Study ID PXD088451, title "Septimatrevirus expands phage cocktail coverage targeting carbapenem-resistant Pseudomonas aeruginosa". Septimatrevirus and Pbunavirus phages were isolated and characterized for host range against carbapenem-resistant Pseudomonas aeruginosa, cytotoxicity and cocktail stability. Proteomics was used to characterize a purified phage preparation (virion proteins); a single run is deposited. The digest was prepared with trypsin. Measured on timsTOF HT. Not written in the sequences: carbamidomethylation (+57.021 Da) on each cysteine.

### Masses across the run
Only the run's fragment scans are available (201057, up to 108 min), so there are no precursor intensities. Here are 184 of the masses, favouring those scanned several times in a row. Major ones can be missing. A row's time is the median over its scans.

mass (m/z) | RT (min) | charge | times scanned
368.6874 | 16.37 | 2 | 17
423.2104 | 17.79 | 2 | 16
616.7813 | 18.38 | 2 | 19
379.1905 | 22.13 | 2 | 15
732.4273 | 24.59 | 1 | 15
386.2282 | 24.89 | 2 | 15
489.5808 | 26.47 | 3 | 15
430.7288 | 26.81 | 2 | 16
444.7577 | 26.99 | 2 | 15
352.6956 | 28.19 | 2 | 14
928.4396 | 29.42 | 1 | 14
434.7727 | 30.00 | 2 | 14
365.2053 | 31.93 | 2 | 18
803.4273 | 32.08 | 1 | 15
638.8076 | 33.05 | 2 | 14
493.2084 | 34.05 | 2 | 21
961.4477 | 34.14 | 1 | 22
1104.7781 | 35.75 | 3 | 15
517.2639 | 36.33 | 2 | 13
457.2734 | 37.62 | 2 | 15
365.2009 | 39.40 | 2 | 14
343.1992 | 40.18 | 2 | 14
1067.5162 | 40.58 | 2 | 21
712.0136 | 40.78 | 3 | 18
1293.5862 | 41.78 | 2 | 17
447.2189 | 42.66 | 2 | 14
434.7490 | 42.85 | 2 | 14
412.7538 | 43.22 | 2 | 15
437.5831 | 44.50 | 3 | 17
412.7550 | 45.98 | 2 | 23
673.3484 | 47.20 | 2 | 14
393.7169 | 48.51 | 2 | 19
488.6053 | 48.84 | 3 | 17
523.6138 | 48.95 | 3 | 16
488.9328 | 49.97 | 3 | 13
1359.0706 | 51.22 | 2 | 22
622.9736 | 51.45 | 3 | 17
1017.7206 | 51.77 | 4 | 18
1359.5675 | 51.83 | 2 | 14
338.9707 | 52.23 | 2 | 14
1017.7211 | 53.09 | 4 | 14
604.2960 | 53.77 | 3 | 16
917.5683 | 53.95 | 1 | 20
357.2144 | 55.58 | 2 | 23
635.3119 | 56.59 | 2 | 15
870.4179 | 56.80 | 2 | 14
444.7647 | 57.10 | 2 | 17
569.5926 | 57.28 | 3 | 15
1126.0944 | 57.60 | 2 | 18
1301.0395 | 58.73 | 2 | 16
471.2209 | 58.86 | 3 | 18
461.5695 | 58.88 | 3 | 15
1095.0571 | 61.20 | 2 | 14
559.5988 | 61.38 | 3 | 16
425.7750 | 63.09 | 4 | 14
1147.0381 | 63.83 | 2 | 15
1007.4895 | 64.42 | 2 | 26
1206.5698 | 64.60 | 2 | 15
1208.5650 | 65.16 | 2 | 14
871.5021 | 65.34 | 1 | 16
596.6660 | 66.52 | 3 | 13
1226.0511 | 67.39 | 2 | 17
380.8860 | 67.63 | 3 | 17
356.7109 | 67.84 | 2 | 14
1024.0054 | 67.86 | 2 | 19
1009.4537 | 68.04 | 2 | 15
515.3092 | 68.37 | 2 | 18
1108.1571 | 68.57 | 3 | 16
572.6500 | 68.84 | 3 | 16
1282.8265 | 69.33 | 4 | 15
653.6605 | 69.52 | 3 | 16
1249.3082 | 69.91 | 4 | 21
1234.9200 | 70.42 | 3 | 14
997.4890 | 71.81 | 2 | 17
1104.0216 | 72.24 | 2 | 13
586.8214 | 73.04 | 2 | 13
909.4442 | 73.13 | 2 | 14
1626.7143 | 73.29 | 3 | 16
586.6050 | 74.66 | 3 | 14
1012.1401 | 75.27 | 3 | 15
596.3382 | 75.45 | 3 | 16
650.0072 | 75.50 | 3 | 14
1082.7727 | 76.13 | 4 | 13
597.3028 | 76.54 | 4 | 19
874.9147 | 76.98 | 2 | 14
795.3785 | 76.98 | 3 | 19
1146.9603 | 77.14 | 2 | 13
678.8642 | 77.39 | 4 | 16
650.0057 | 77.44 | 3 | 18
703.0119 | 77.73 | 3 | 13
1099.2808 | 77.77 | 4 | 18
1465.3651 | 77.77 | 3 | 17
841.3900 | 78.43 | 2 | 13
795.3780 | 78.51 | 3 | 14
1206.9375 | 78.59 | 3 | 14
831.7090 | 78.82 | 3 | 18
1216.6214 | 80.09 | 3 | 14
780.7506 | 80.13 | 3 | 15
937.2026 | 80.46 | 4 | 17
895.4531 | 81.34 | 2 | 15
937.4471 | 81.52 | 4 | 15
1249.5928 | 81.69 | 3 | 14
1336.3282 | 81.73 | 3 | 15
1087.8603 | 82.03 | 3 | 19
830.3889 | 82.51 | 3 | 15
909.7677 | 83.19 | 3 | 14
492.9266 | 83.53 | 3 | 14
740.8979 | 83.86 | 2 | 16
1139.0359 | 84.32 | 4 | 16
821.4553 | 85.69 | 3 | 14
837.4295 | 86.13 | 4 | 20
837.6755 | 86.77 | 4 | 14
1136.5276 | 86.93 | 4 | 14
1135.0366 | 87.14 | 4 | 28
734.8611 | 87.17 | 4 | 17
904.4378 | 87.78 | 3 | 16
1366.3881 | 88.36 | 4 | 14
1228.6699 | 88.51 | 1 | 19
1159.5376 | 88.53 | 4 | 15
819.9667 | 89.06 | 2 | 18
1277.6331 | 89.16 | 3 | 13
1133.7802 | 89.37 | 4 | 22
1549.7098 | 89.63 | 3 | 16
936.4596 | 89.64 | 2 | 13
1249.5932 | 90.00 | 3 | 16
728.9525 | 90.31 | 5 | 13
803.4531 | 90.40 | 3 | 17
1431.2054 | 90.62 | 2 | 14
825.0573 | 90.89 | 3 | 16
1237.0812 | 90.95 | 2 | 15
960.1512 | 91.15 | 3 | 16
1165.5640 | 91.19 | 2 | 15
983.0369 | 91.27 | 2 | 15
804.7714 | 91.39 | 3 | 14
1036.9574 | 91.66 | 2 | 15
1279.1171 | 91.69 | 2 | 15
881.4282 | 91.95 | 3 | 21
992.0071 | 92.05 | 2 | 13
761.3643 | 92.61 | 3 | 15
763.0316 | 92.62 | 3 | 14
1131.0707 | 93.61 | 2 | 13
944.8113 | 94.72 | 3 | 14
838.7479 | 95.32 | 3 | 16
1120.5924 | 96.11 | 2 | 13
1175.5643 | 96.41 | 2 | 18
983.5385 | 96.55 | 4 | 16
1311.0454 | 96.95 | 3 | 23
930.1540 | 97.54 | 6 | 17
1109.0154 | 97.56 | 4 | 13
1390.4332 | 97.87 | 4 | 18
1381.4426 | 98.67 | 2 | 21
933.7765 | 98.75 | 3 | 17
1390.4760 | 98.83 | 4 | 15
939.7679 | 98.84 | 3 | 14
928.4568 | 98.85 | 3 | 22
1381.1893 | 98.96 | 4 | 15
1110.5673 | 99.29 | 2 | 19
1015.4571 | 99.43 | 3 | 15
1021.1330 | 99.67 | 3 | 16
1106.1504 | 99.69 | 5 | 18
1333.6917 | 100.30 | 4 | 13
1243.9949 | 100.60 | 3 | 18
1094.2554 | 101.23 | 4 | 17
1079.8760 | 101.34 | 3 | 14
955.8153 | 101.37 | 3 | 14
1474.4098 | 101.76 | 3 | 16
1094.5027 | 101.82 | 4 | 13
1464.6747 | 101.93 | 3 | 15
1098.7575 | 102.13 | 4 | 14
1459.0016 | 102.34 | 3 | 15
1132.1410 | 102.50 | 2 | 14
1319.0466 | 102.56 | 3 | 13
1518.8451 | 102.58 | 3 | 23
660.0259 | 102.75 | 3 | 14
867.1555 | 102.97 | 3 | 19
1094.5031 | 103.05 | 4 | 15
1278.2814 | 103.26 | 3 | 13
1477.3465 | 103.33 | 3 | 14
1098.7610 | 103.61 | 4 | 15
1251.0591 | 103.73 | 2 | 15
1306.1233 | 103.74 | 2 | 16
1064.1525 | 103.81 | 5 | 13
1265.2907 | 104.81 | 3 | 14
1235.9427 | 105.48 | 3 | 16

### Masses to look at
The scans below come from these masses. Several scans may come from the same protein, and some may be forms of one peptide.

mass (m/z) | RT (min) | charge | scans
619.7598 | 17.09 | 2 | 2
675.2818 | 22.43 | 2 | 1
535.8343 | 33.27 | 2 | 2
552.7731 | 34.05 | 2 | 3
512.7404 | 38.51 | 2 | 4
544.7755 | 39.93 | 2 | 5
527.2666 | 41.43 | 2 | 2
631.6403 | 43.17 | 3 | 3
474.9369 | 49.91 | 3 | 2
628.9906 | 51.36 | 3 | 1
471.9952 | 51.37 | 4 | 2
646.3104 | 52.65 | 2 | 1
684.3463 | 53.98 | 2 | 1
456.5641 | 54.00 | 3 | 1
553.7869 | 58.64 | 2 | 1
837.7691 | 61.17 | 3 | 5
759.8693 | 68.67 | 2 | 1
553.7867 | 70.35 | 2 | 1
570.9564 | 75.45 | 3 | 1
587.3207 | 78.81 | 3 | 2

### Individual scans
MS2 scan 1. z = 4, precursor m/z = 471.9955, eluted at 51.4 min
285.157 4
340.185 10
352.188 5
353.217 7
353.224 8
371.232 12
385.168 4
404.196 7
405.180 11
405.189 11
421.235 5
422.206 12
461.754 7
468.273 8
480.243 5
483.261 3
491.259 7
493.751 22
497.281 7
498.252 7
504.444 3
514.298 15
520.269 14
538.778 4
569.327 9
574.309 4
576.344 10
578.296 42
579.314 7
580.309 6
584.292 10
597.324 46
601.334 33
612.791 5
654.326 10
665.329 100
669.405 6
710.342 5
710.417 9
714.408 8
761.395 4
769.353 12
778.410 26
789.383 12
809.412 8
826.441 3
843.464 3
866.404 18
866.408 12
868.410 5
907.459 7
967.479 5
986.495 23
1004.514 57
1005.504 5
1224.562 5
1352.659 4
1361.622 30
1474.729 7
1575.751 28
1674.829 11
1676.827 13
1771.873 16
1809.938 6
ID: IPVTLHDDKPDYACLK
Probability: 99%
Annotation:
  491.259 y4
  612.791 y10 2+
  654.326 y5
  769.353 y6
  866.408 y7
  1224.562 y10
  1361.622 y11
  1474.729 y12
  1575.751 y13
  1674.829 y14
  1771.873 y15

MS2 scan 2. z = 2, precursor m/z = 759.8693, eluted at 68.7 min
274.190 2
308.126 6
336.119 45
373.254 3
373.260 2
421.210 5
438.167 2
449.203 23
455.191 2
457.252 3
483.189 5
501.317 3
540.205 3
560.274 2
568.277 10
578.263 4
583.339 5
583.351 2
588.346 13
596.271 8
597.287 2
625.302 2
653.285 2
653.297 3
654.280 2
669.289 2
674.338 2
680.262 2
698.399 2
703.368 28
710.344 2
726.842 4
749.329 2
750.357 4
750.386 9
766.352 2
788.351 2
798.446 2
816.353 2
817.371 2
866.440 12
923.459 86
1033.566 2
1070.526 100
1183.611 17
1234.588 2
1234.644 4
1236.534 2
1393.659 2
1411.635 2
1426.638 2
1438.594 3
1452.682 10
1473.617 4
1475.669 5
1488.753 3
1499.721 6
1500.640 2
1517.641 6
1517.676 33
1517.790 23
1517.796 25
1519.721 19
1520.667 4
ID: DGYIFGYDSQVVR
Probability: 99%
Annotation:
  274.190 y2
  308.126 a3
  336.119 b3
  373.254 y3
  421.210 a4
  449.203 b4
  483.189 int. FGYD
  501.317 y4
  568.277 a5
  578.263 b5-H2O
  588.346 y5
  596.271 b5
  625.302 a6
  653.297 b6
  703.368 y6
  816.353 b7
  866.440 y7
  923.459 y8
  1070.526 y9
  1183.611 y10

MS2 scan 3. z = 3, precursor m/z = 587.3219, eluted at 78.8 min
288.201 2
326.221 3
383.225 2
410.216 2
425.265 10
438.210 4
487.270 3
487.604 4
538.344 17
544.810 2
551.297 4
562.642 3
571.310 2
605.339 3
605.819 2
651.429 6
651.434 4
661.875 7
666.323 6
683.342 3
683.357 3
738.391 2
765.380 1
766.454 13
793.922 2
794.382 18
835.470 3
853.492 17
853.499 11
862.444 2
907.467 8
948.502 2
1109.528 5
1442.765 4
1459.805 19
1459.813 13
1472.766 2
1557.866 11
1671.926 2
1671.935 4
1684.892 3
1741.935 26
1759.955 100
ID: SNVHIDQLSDLLHLR
Probability: 99%
Annotation:
  288.201 y2
  326.221 y5 2+
  410.216 a4
  425.265 y3
  438.210 b4
  538.344 y4
  551.297 b5
  605.339 y10 2+
  651.429 y5
  661.875 y11 2+
  666.323 b6
  766.454 y6
  794.382 b7
  835.470 y7-H2O
  853.492 y7
  907.467 b8
  1109.528 b10
  1442.765 y12-NH3
  1459.805 y12
  1472.766 b13
  1759.955 parent

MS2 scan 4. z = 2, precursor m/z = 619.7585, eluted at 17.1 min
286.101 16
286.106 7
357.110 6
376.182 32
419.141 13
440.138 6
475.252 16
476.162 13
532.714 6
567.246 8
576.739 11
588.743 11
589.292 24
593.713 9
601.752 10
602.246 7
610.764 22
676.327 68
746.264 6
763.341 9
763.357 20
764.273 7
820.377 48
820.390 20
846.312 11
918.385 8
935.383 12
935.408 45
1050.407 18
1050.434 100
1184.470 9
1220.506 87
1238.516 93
ID: STDDGSSNVDNK
Probability: 99%
Annotation:
  286.101 b3-H2O
  376.182 y3
  419.141 b4
  475.252 y4
  476.162 b5
  567.246 y11-H2O 2+
  589.292 y5
  610.764 parent-H2O 2+
  676.327 y6
  746.264 b8-H2O
  763.357 y7
  764.273 b8
  820.377 y8
  846.312 b9-NH3
  918.385 y9-NH3
  935.408 y9
  1050.434 y10
  1238.516 parent

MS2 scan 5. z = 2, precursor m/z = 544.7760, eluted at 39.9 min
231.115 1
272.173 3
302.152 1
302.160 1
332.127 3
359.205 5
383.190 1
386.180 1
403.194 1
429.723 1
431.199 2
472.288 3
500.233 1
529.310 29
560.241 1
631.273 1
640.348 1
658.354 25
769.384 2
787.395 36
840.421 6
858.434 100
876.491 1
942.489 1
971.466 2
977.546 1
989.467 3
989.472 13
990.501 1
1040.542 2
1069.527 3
ID: VMAEEGLSPR
Probability: 99%
Annotation:
  231.115 b2
  272.173 y2
  302.152 b3
  332.127 int. MAE
  359.205 y3
  429.723 y8 2+
  431.199 b4
  472.288 y4
  529.310 y5
  560.241 b5
  640.348 y6-H2O
  658.354 y6
  769.384 y7-H2O
  787.395 y7
  840.421 y8-H2O
  858.434 y8
  971.466 y9-H2O
  989.472 y9

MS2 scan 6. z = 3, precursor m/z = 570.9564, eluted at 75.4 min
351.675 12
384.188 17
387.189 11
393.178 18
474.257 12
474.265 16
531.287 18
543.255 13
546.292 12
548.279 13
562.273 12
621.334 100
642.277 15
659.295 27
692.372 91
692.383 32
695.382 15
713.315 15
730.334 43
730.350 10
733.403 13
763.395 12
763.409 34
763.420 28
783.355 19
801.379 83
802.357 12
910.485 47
ID: SDKAEQAAFAAFDALR
Probability: 90%
Annotation:
  384.188 b4-H2O
  474.265 y4
  621.334 y5
  642.277 b6-NH3
  659.295 b6
  692.372 y6
  713.315 b7-NH3
  730.334 b7
  763.409 y7
  783.355 b8-H2O
  801.379 b8
  910.485 y8

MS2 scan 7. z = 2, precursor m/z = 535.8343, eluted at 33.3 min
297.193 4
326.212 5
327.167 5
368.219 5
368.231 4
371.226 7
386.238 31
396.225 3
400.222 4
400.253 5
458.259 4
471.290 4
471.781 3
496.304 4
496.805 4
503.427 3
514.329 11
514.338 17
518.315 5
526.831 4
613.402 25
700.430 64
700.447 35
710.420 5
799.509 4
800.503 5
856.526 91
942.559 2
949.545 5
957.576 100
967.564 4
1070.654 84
ID: LTGVSVKPAAK
Probability: 99%
Annotation:
  297.193 int. KPA
  368.231 y4-H2O
  371.226 b4
  386.238 y4
  400.253 y8 2+
  458.259 b5
  514.338 y5
  526.831 parent-H2O 2+
  613.402 y6
  700.430 y7
  799.509 y8
  856.526 y9
  957.576 y10
  1070.654 parent

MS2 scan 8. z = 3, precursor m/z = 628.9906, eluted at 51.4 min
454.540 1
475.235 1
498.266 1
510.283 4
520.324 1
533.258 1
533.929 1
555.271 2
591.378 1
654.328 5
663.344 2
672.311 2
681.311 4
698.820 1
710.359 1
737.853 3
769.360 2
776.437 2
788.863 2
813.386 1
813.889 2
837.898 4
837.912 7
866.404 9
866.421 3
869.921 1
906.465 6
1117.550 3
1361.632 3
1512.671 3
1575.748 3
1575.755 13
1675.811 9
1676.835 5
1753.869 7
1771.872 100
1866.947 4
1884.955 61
Same neutral mass as scan 1, in a different charge state and at about the same time. Shared peaks include that scan's y5, y6, y7, y11, y13 and y15.
ID: IPVTLHDDKPDYACLK
Probability: 99%
Annotation:
  510.283 b9 2+
  555.271 y9 2+
  654.328 y5
  663.344 int. PVTLHD
  672.311 y11-H2O 2+
  681.311 y11 2+
  737.853 y12 2+
  769.360 y6
  776.437 b7
  813.386 b14 2+
  813.889 b14 2+ M+1
  837.912 y14 2+
  866.404 y7
  869.921 b15 2+
  1361.632 y11
  1575.748 y13
  1753.869 y15-H2O
  1771.872 y15
  1884.955 parent

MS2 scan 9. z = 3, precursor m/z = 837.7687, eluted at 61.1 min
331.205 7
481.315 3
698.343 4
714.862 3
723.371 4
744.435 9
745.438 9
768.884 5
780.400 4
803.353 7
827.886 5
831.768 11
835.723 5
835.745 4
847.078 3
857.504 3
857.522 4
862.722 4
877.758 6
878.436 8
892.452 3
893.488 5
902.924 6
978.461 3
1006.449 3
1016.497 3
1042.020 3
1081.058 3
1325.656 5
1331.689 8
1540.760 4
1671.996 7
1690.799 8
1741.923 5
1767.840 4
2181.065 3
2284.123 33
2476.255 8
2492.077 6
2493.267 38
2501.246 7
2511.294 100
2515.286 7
ID: KVPGVQVQDNN(deam)GTGGSDISLNVGVR
Probability: 40%
Could also be: KVPGVQVQDN(deam)NGTGGSDISLNVGVR (prob. 25%); KVPGVQVQ(deam)DNNGTGGSDISLNVGVR (prob. 15%); KVPGVQ(deam)VQDNNGTGGSDISLNVGVR (prob. 10%)
Annotation (first sequence):
  331.205 y3
  481.315 b5
  698.343 b14 2+
  714.862 y15-H2O 2+
  744.435 y7
  827.886 b17 2+
  831.768 parent-H2O 3+
  857.522 y8
  1331.689 y14
  1767.840 b18
  2181.065 b22
  2284.123 y23

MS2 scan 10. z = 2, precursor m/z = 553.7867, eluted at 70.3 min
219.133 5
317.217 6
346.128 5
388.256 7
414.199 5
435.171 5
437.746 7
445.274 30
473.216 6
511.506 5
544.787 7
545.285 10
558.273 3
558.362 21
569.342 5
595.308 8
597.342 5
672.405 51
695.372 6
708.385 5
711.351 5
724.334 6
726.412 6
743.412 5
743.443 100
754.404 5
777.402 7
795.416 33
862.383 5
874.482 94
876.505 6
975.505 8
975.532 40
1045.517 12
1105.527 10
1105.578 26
ID: MTMANIGAGLK
Probability: 99%
Annotation:
  317.217 y3
  346.128 b3-H2O
  388.256 y4
  435.171 b4
  437.746 y9 2+
  445.274 y5
  544.787 parent-H2O 2+
  558.362 y6
  672.405 y7
  726.412 y8-NH3
  743.443 y8
  874.482 y9
  975.532 y10

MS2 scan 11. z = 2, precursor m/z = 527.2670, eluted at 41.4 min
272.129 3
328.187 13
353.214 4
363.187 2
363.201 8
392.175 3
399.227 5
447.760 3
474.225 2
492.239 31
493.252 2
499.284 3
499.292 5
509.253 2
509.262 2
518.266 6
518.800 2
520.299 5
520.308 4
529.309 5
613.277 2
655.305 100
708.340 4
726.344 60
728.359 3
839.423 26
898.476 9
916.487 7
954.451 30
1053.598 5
ID: VDLAYETSR
Probability: 99%
Annotation:
  328.187 b3
  363.201 y3
  399.227 b4
  474.225 y4-H2O
  492.239 y4
  518.266 parent-H2O 2+
  655.305 y5
  708.340 y6-H2O
  726.344 y6
  839.423 y7
  954.451 y8

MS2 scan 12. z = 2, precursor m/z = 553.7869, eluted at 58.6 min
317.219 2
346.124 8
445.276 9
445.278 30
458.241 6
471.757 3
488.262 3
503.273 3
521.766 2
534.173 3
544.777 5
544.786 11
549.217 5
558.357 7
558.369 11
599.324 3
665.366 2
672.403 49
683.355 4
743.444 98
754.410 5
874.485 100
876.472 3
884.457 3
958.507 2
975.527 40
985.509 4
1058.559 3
Same precursor as scan 10, but 12 min earlier. Shared peaks include scan 10's y3, y5, y6, y7, y8, y9 and y10.
ID: MTMANIGAGLK
Probability: 99%
Annotation:
  317.219 y3
  346.124 b3-H2O
  445.278 y5
  488.262 y10 2+
  544.786 parent-H2O 2+
  549.217 b5
  558.357 y6
  672.403 y7
  743.444 y8
  874.485 y9
  958.507 y10-NH3
  975.527 y10

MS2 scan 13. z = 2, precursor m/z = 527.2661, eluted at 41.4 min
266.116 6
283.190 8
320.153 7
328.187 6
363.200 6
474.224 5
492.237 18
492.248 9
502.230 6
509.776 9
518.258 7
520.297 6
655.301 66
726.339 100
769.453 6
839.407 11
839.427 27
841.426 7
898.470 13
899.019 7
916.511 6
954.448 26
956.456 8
Same precursor as scan 11 and at about the same time. The peaks in common include that scan's b3, y3, y4, y5, y6, y7 and y8.
ID: VDLAYETSR
Probability: 99%
Annotation:
  328.187 b3
  363.200 y3
  474.224 y4-H2O
  492.237 y4
  518.258 parent-H2O 2+
  655.301 y5
  726.339 y6
  839.427 y7
  954.448 y8

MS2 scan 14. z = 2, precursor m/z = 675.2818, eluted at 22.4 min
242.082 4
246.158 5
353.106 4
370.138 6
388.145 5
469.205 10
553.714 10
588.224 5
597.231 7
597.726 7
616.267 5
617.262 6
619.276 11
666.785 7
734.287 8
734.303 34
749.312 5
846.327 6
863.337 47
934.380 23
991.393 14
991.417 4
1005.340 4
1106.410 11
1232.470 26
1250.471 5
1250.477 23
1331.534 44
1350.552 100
ID: VGSDGAEDEEDAR
Probability: 99%
Annotation:
  246.158 y2
  469.205 b6-H2O
  553.714 y10 2+
  588.224 y11-H2O 2+
  597.231 y11 2+
  616.267 b7
  619.276 y5
  734.303 y6
  846.327 y7-NH3
  863.337 y7
  934.380 y8
  991.393 y9
  1106.410 y10
  1232.470 y12-H2O
  1250.477 y12

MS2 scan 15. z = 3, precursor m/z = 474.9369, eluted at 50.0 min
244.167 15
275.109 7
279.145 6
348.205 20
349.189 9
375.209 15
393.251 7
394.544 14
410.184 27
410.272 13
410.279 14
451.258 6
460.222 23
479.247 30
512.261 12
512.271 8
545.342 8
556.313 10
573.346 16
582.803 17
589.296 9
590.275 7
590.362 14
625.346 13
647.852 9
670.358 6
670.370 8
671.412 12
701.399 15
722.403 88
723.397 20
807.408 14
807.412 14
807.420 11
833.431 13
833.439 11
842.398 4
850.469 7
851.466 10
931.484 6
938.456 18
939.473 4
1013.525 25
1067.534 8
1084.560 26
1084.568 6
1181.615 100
ID: KLPAYQPIHMPK
Probability: 99%
Annotation:
  244.167 y2
  348.205 int. PIH
  375.209 y3
  393.251 b4-NH3
  394.544 y10 3+
  410.279 b4
  460.222 int. PAYQ
  479.247 int. PIHM
  512.261 y4
  545.342 a5
  556.313 b5-NH3
  573.346 b5
  582.803 y10-NH3 2+
  625.346 y5
  647.852 y11 2+
  670.358 int. PAYQPI
  701.399 b6
  722.403 y6
  833.431 y7-NH3
  850.469 y7
  1013.525 y8
  1067.534 y9-NH3
  1084.560 y9
  1181.615 y10

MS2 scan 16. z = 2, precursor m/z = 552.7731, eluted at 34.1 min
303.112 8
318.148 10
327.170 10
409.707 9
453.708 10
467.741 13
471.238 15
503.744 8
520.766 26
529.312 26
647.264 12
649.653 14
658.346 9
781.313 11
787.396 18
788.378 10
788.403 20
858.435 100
Relative to scan 5, the neutral mass is about 15.99 Da heavier. Recurring here: that scan's y5, y6, y7 and y8. Moved by the same mass: scan 5's b3 to 318.148.
ID: VM(ox)AEEGLSPR
Probability: 90%
Annotation:
  318.148 b3
  529.312 y5
  658.346 y6
  787.396 y7
  858.435 y8

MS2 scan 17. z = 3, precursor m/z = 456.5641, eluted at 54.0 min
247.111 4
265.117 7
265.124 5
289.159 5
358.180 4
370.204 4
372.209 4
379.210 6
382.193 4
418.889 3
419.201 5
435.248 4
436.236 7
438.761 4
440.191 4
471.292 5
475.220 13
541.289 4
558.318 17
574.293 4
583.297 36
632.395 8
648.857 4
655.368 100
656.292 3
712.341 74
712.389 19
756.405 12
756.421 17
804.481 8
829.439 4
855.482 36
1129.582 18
ID: GYEYVTPHFVR
Probability: 99%
Annotation:
  370.204 y6-NH3 2+
  541.289 y4-NH3
  558.318 y4
  574.293 y9 2+
  655.368 y5
  756.421 y6
  855.482 y7
  1129.582 y9-H2O

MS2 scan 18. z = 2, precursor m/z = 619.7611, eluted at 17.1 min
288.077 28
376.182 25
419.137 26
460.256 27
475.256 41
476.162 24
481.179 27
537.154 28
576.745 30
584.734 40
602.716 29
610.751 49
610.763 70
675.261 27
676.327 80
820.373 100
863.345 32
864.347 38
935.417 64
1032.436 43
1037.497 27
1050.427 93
Same precursor as scan 4 and at about the same time. Shared peaks include that scan's b4, b5, y3, y4, y6, y8, y9 and y10.
ID: STDDGSSNVDNK
Probability: 99%
Annotation:
  376.182 y3
  419.137 b4
  475.256 y4
  476.162 b5
  610.751 parent-H2O 2+
  676.327 y6
  820.373 y8
  863.345 b9
  935.417 y9
  1032.436 y10-H2O
  1050.427 y10

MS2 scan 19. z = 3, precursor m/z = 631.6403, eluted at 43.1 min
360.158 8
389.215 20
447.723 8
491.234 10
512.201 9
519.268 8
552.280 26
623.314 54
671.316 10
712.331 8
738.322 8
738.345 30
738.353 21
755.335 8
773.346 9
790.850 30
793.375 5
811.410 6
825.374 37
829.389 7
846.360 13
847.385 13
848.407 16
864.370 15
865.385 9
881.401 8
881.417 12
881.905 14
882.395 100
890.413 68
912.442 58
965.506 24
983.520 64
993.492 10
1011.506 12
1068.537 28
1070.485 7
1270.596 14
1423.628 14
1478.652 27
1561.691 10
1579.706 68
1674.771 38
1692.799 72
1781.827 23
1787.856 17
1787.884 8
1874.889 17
ID: LSITGHTDSVGSDAYNQK
Probability: 99%
Annotation:
  389.215 y3
  447.723 b9-H2O 2+
  491.234 y9 2+
  552.280 y4
  623.314 y5
  671.316 b14 2+
  738.345 y6
  825.374 y7
  864.370 y8-H2O
  865.385 y8-NH3
  881.401 y17-H2O 2+
  881.905 y17-NH3 2+
  882.395 y8
  890.413 y17 2+
  912.442 b9
  983.520 a10
  993.492 b10-H2O
  1011.506 b10
  1068.537 b11
  1270.596 b13
  1478.652 y14
  1561.691 y15-H2O
  1579.706 y15
  1674.771 y16-H2O
  1692.799 y16

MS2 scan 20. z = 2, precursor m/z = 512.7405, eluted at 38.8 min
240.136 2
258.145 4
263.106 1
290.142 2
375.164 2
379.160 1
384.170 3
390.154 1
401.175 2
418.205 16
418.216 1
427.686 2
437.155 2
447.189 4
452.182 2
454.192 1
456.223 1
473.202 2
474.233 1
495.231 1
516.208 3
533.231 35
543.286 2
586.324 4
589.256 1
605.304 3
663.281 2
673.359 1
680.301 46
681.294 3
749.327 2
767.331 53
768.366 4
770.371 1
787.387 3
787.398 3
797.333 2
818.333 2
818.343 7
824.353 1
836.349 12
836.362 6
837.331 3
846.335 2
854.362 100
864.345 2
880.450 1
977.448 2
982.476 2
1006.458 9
ID: GLSSFDQDR
Probability: 99%
Annotation:
  240.136 b3-H2O
  258.145 b3
  375.164 y6-H2O 2+
  384.170 y6 2+
  401.175 y3-NH3
  418.205 y3
  427.686 y7 2+
  474.233 b5-H2O
  516.208 y4-NH3
  533.231 y4
  589.256 b6-H2O
  680.301 y5
  749.327 y6-H2O
  767.331 y6
  836.349 y7-H2O
  837.331 y7-NH3
  854.362 y7

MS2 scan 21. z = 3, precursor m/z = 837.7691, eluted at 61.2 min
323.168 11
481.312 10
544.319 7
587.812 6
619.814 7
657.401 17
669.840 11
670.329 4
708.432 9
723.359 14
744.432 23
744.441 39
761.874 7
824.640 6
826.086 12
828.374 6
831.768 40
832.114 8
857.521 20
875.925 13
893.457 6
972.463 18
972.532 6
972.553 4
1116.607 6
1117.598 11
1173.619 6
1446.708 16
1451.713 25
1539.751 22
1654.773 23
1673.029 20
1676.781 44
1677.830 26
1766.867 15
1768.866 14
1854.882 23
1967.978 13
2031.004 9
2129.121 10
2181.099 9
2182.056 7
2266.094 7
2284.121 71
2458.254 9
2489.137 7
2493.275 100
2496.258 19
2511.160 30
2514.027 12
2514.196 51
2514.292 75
ID: KVPGVQVQDNN(deam)GTGGSDISLNVGVR
Probability: 85%
Could also be: KVPGVQVQDN(deam)NGTGGSDISLNVGVR (prob. 10%)
Annotation (first sequence):
  481.312 b5
  544.319 y5
  657.401 y6
  669.840 b13 2+
  708.432 b7
  744.432 y7
  761.874 b16-NH3 2+
  831.768 parent-H2O 3+
  857.521 y8
  875.925 b18-NH3 2+
  972.553 y9
  1116.607 y11
  1173.619 y12
  1446.708 y15
  1539.751 b16
  1654.773 b17
  1854.882 b19
  1967.978 b20
  2031.004 y20
  2181.099 b22
  2266.094 y23-H2O
  2284.121 y23

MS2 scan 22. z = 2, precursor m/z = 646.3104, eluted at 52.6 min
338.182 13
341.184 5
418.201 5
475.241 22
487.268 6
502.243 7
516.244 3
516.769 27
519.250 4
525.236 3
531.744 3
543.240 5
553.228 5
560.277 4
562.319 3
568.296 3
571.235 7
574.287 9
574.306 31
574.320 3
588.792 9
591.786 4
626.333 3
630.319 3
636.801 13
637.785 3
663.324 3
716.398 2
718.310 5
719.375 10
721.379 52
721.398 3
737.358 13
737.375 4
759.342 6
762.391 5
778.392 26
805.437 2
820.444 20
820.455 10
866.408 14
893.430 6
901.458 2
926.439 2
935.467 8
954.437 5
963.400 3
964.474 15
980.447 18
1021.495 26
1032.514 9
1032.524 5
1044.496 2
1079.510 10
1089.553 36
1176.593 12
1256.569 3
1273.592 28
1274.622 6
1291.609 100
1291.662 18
ID: DSGPDVFVHYR
Probability: 99%
Annotation:
  338.182 y2
  475.241 y3
  516.769 y8 2+
  543.240 a6
  553.228 b6-H2O
  571.235 b6
  574.306 y4
  588.792 y10 2+
  637.785 parent-NH3 2+
  718.310 b7
  721.379 y5
  820.444 y6
  926.439 a9
  935.467 y7
  954.437 b9
  1032.524 y8
  1089.553 y9
  1176.593 y10
  1291.609 parent
Probable second peptide in the scan: ASIGWSESTLNK (2+, m/z 646.83): y5 562.319, y7 778.392, y8 964.474, y9 1021.495

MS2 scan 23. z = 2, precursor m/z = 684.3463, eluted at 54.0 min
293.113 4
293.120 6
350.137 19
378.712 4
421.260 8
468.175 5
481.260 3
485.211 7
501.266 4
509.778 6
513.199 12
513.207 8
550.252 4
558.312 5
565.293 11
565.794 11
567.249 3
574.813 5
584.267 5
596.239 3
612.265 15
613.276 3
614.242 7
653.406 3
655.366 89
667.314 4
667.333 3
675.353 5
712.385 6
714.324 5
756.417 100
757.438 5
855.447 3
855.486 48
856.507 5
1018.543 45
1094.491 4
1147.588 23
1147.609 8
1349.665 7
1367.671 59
Same neutral mass as scan 17, in a different charge state and at about the same time. The peaks in common include scan 17's y4, y5, y6 and y7.
ID: GYEYVTPHFVR
Probability: 99%
Annotation:
  293.113 int. YE
  350.137 b3
  378.712 y6 2+
  421.260 y3
  481.260 int. PHFV
  501.266 y8-NH3 2+
  509.778 y8 2+
  513.199 b4
  558.312 y4
  565.293 y9-H2O 2+
  565.794 y9-NH3 2+
  612.265 b5
  655.366 y5
  756.417 y6
  855.486 y7
  1018.543 y8
  1094.491 b9
  1147.588 y9
  1367.671 parent

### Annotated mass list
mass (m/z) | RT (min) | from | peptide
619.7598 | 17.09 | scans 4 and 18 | STDDGSSNVDNK
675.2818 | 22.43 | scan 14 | VGSDGAEDEEDAR
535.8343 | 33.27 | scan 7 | LTGVSVKPAAK
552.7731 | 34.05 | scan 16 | VM(ox)AEEGLSPR
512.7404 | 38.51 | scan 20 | GLSSFDQDR
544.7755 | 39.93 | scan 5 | VMAEEGLSPR
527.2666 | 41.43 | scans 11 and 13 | VDLAYETSR
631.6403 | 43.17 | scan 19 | LSITGHTDSVGSDAYNQK
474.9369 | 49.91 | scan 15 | KLPAYQPIHMPK
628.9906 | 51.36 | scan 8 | IPVTLHDDKPDYACLK
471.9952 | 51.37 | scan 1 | IPVTLHDDKPDYACLK
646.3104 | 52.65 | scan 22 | DSGPDVFVHYR
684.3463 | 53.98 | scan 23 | GYEYVTPHFVR
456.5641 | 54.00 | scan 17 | GYEYVTPHFVR
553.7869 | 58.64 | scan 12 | MTMANIGAGLK
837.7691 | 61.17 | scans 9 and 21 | KVPGVQVQDNN(deam)GTGGSDISLNVGVR (site uncertain)
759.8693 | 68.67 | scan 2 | DGYIFGYDSQVVR
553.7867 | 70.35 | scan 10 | MTMANIGAGLK
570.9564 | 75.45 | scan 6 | SDKAEQAAFAAFDALR
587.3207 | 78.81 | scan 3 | SNVHIDQLSDLLHLR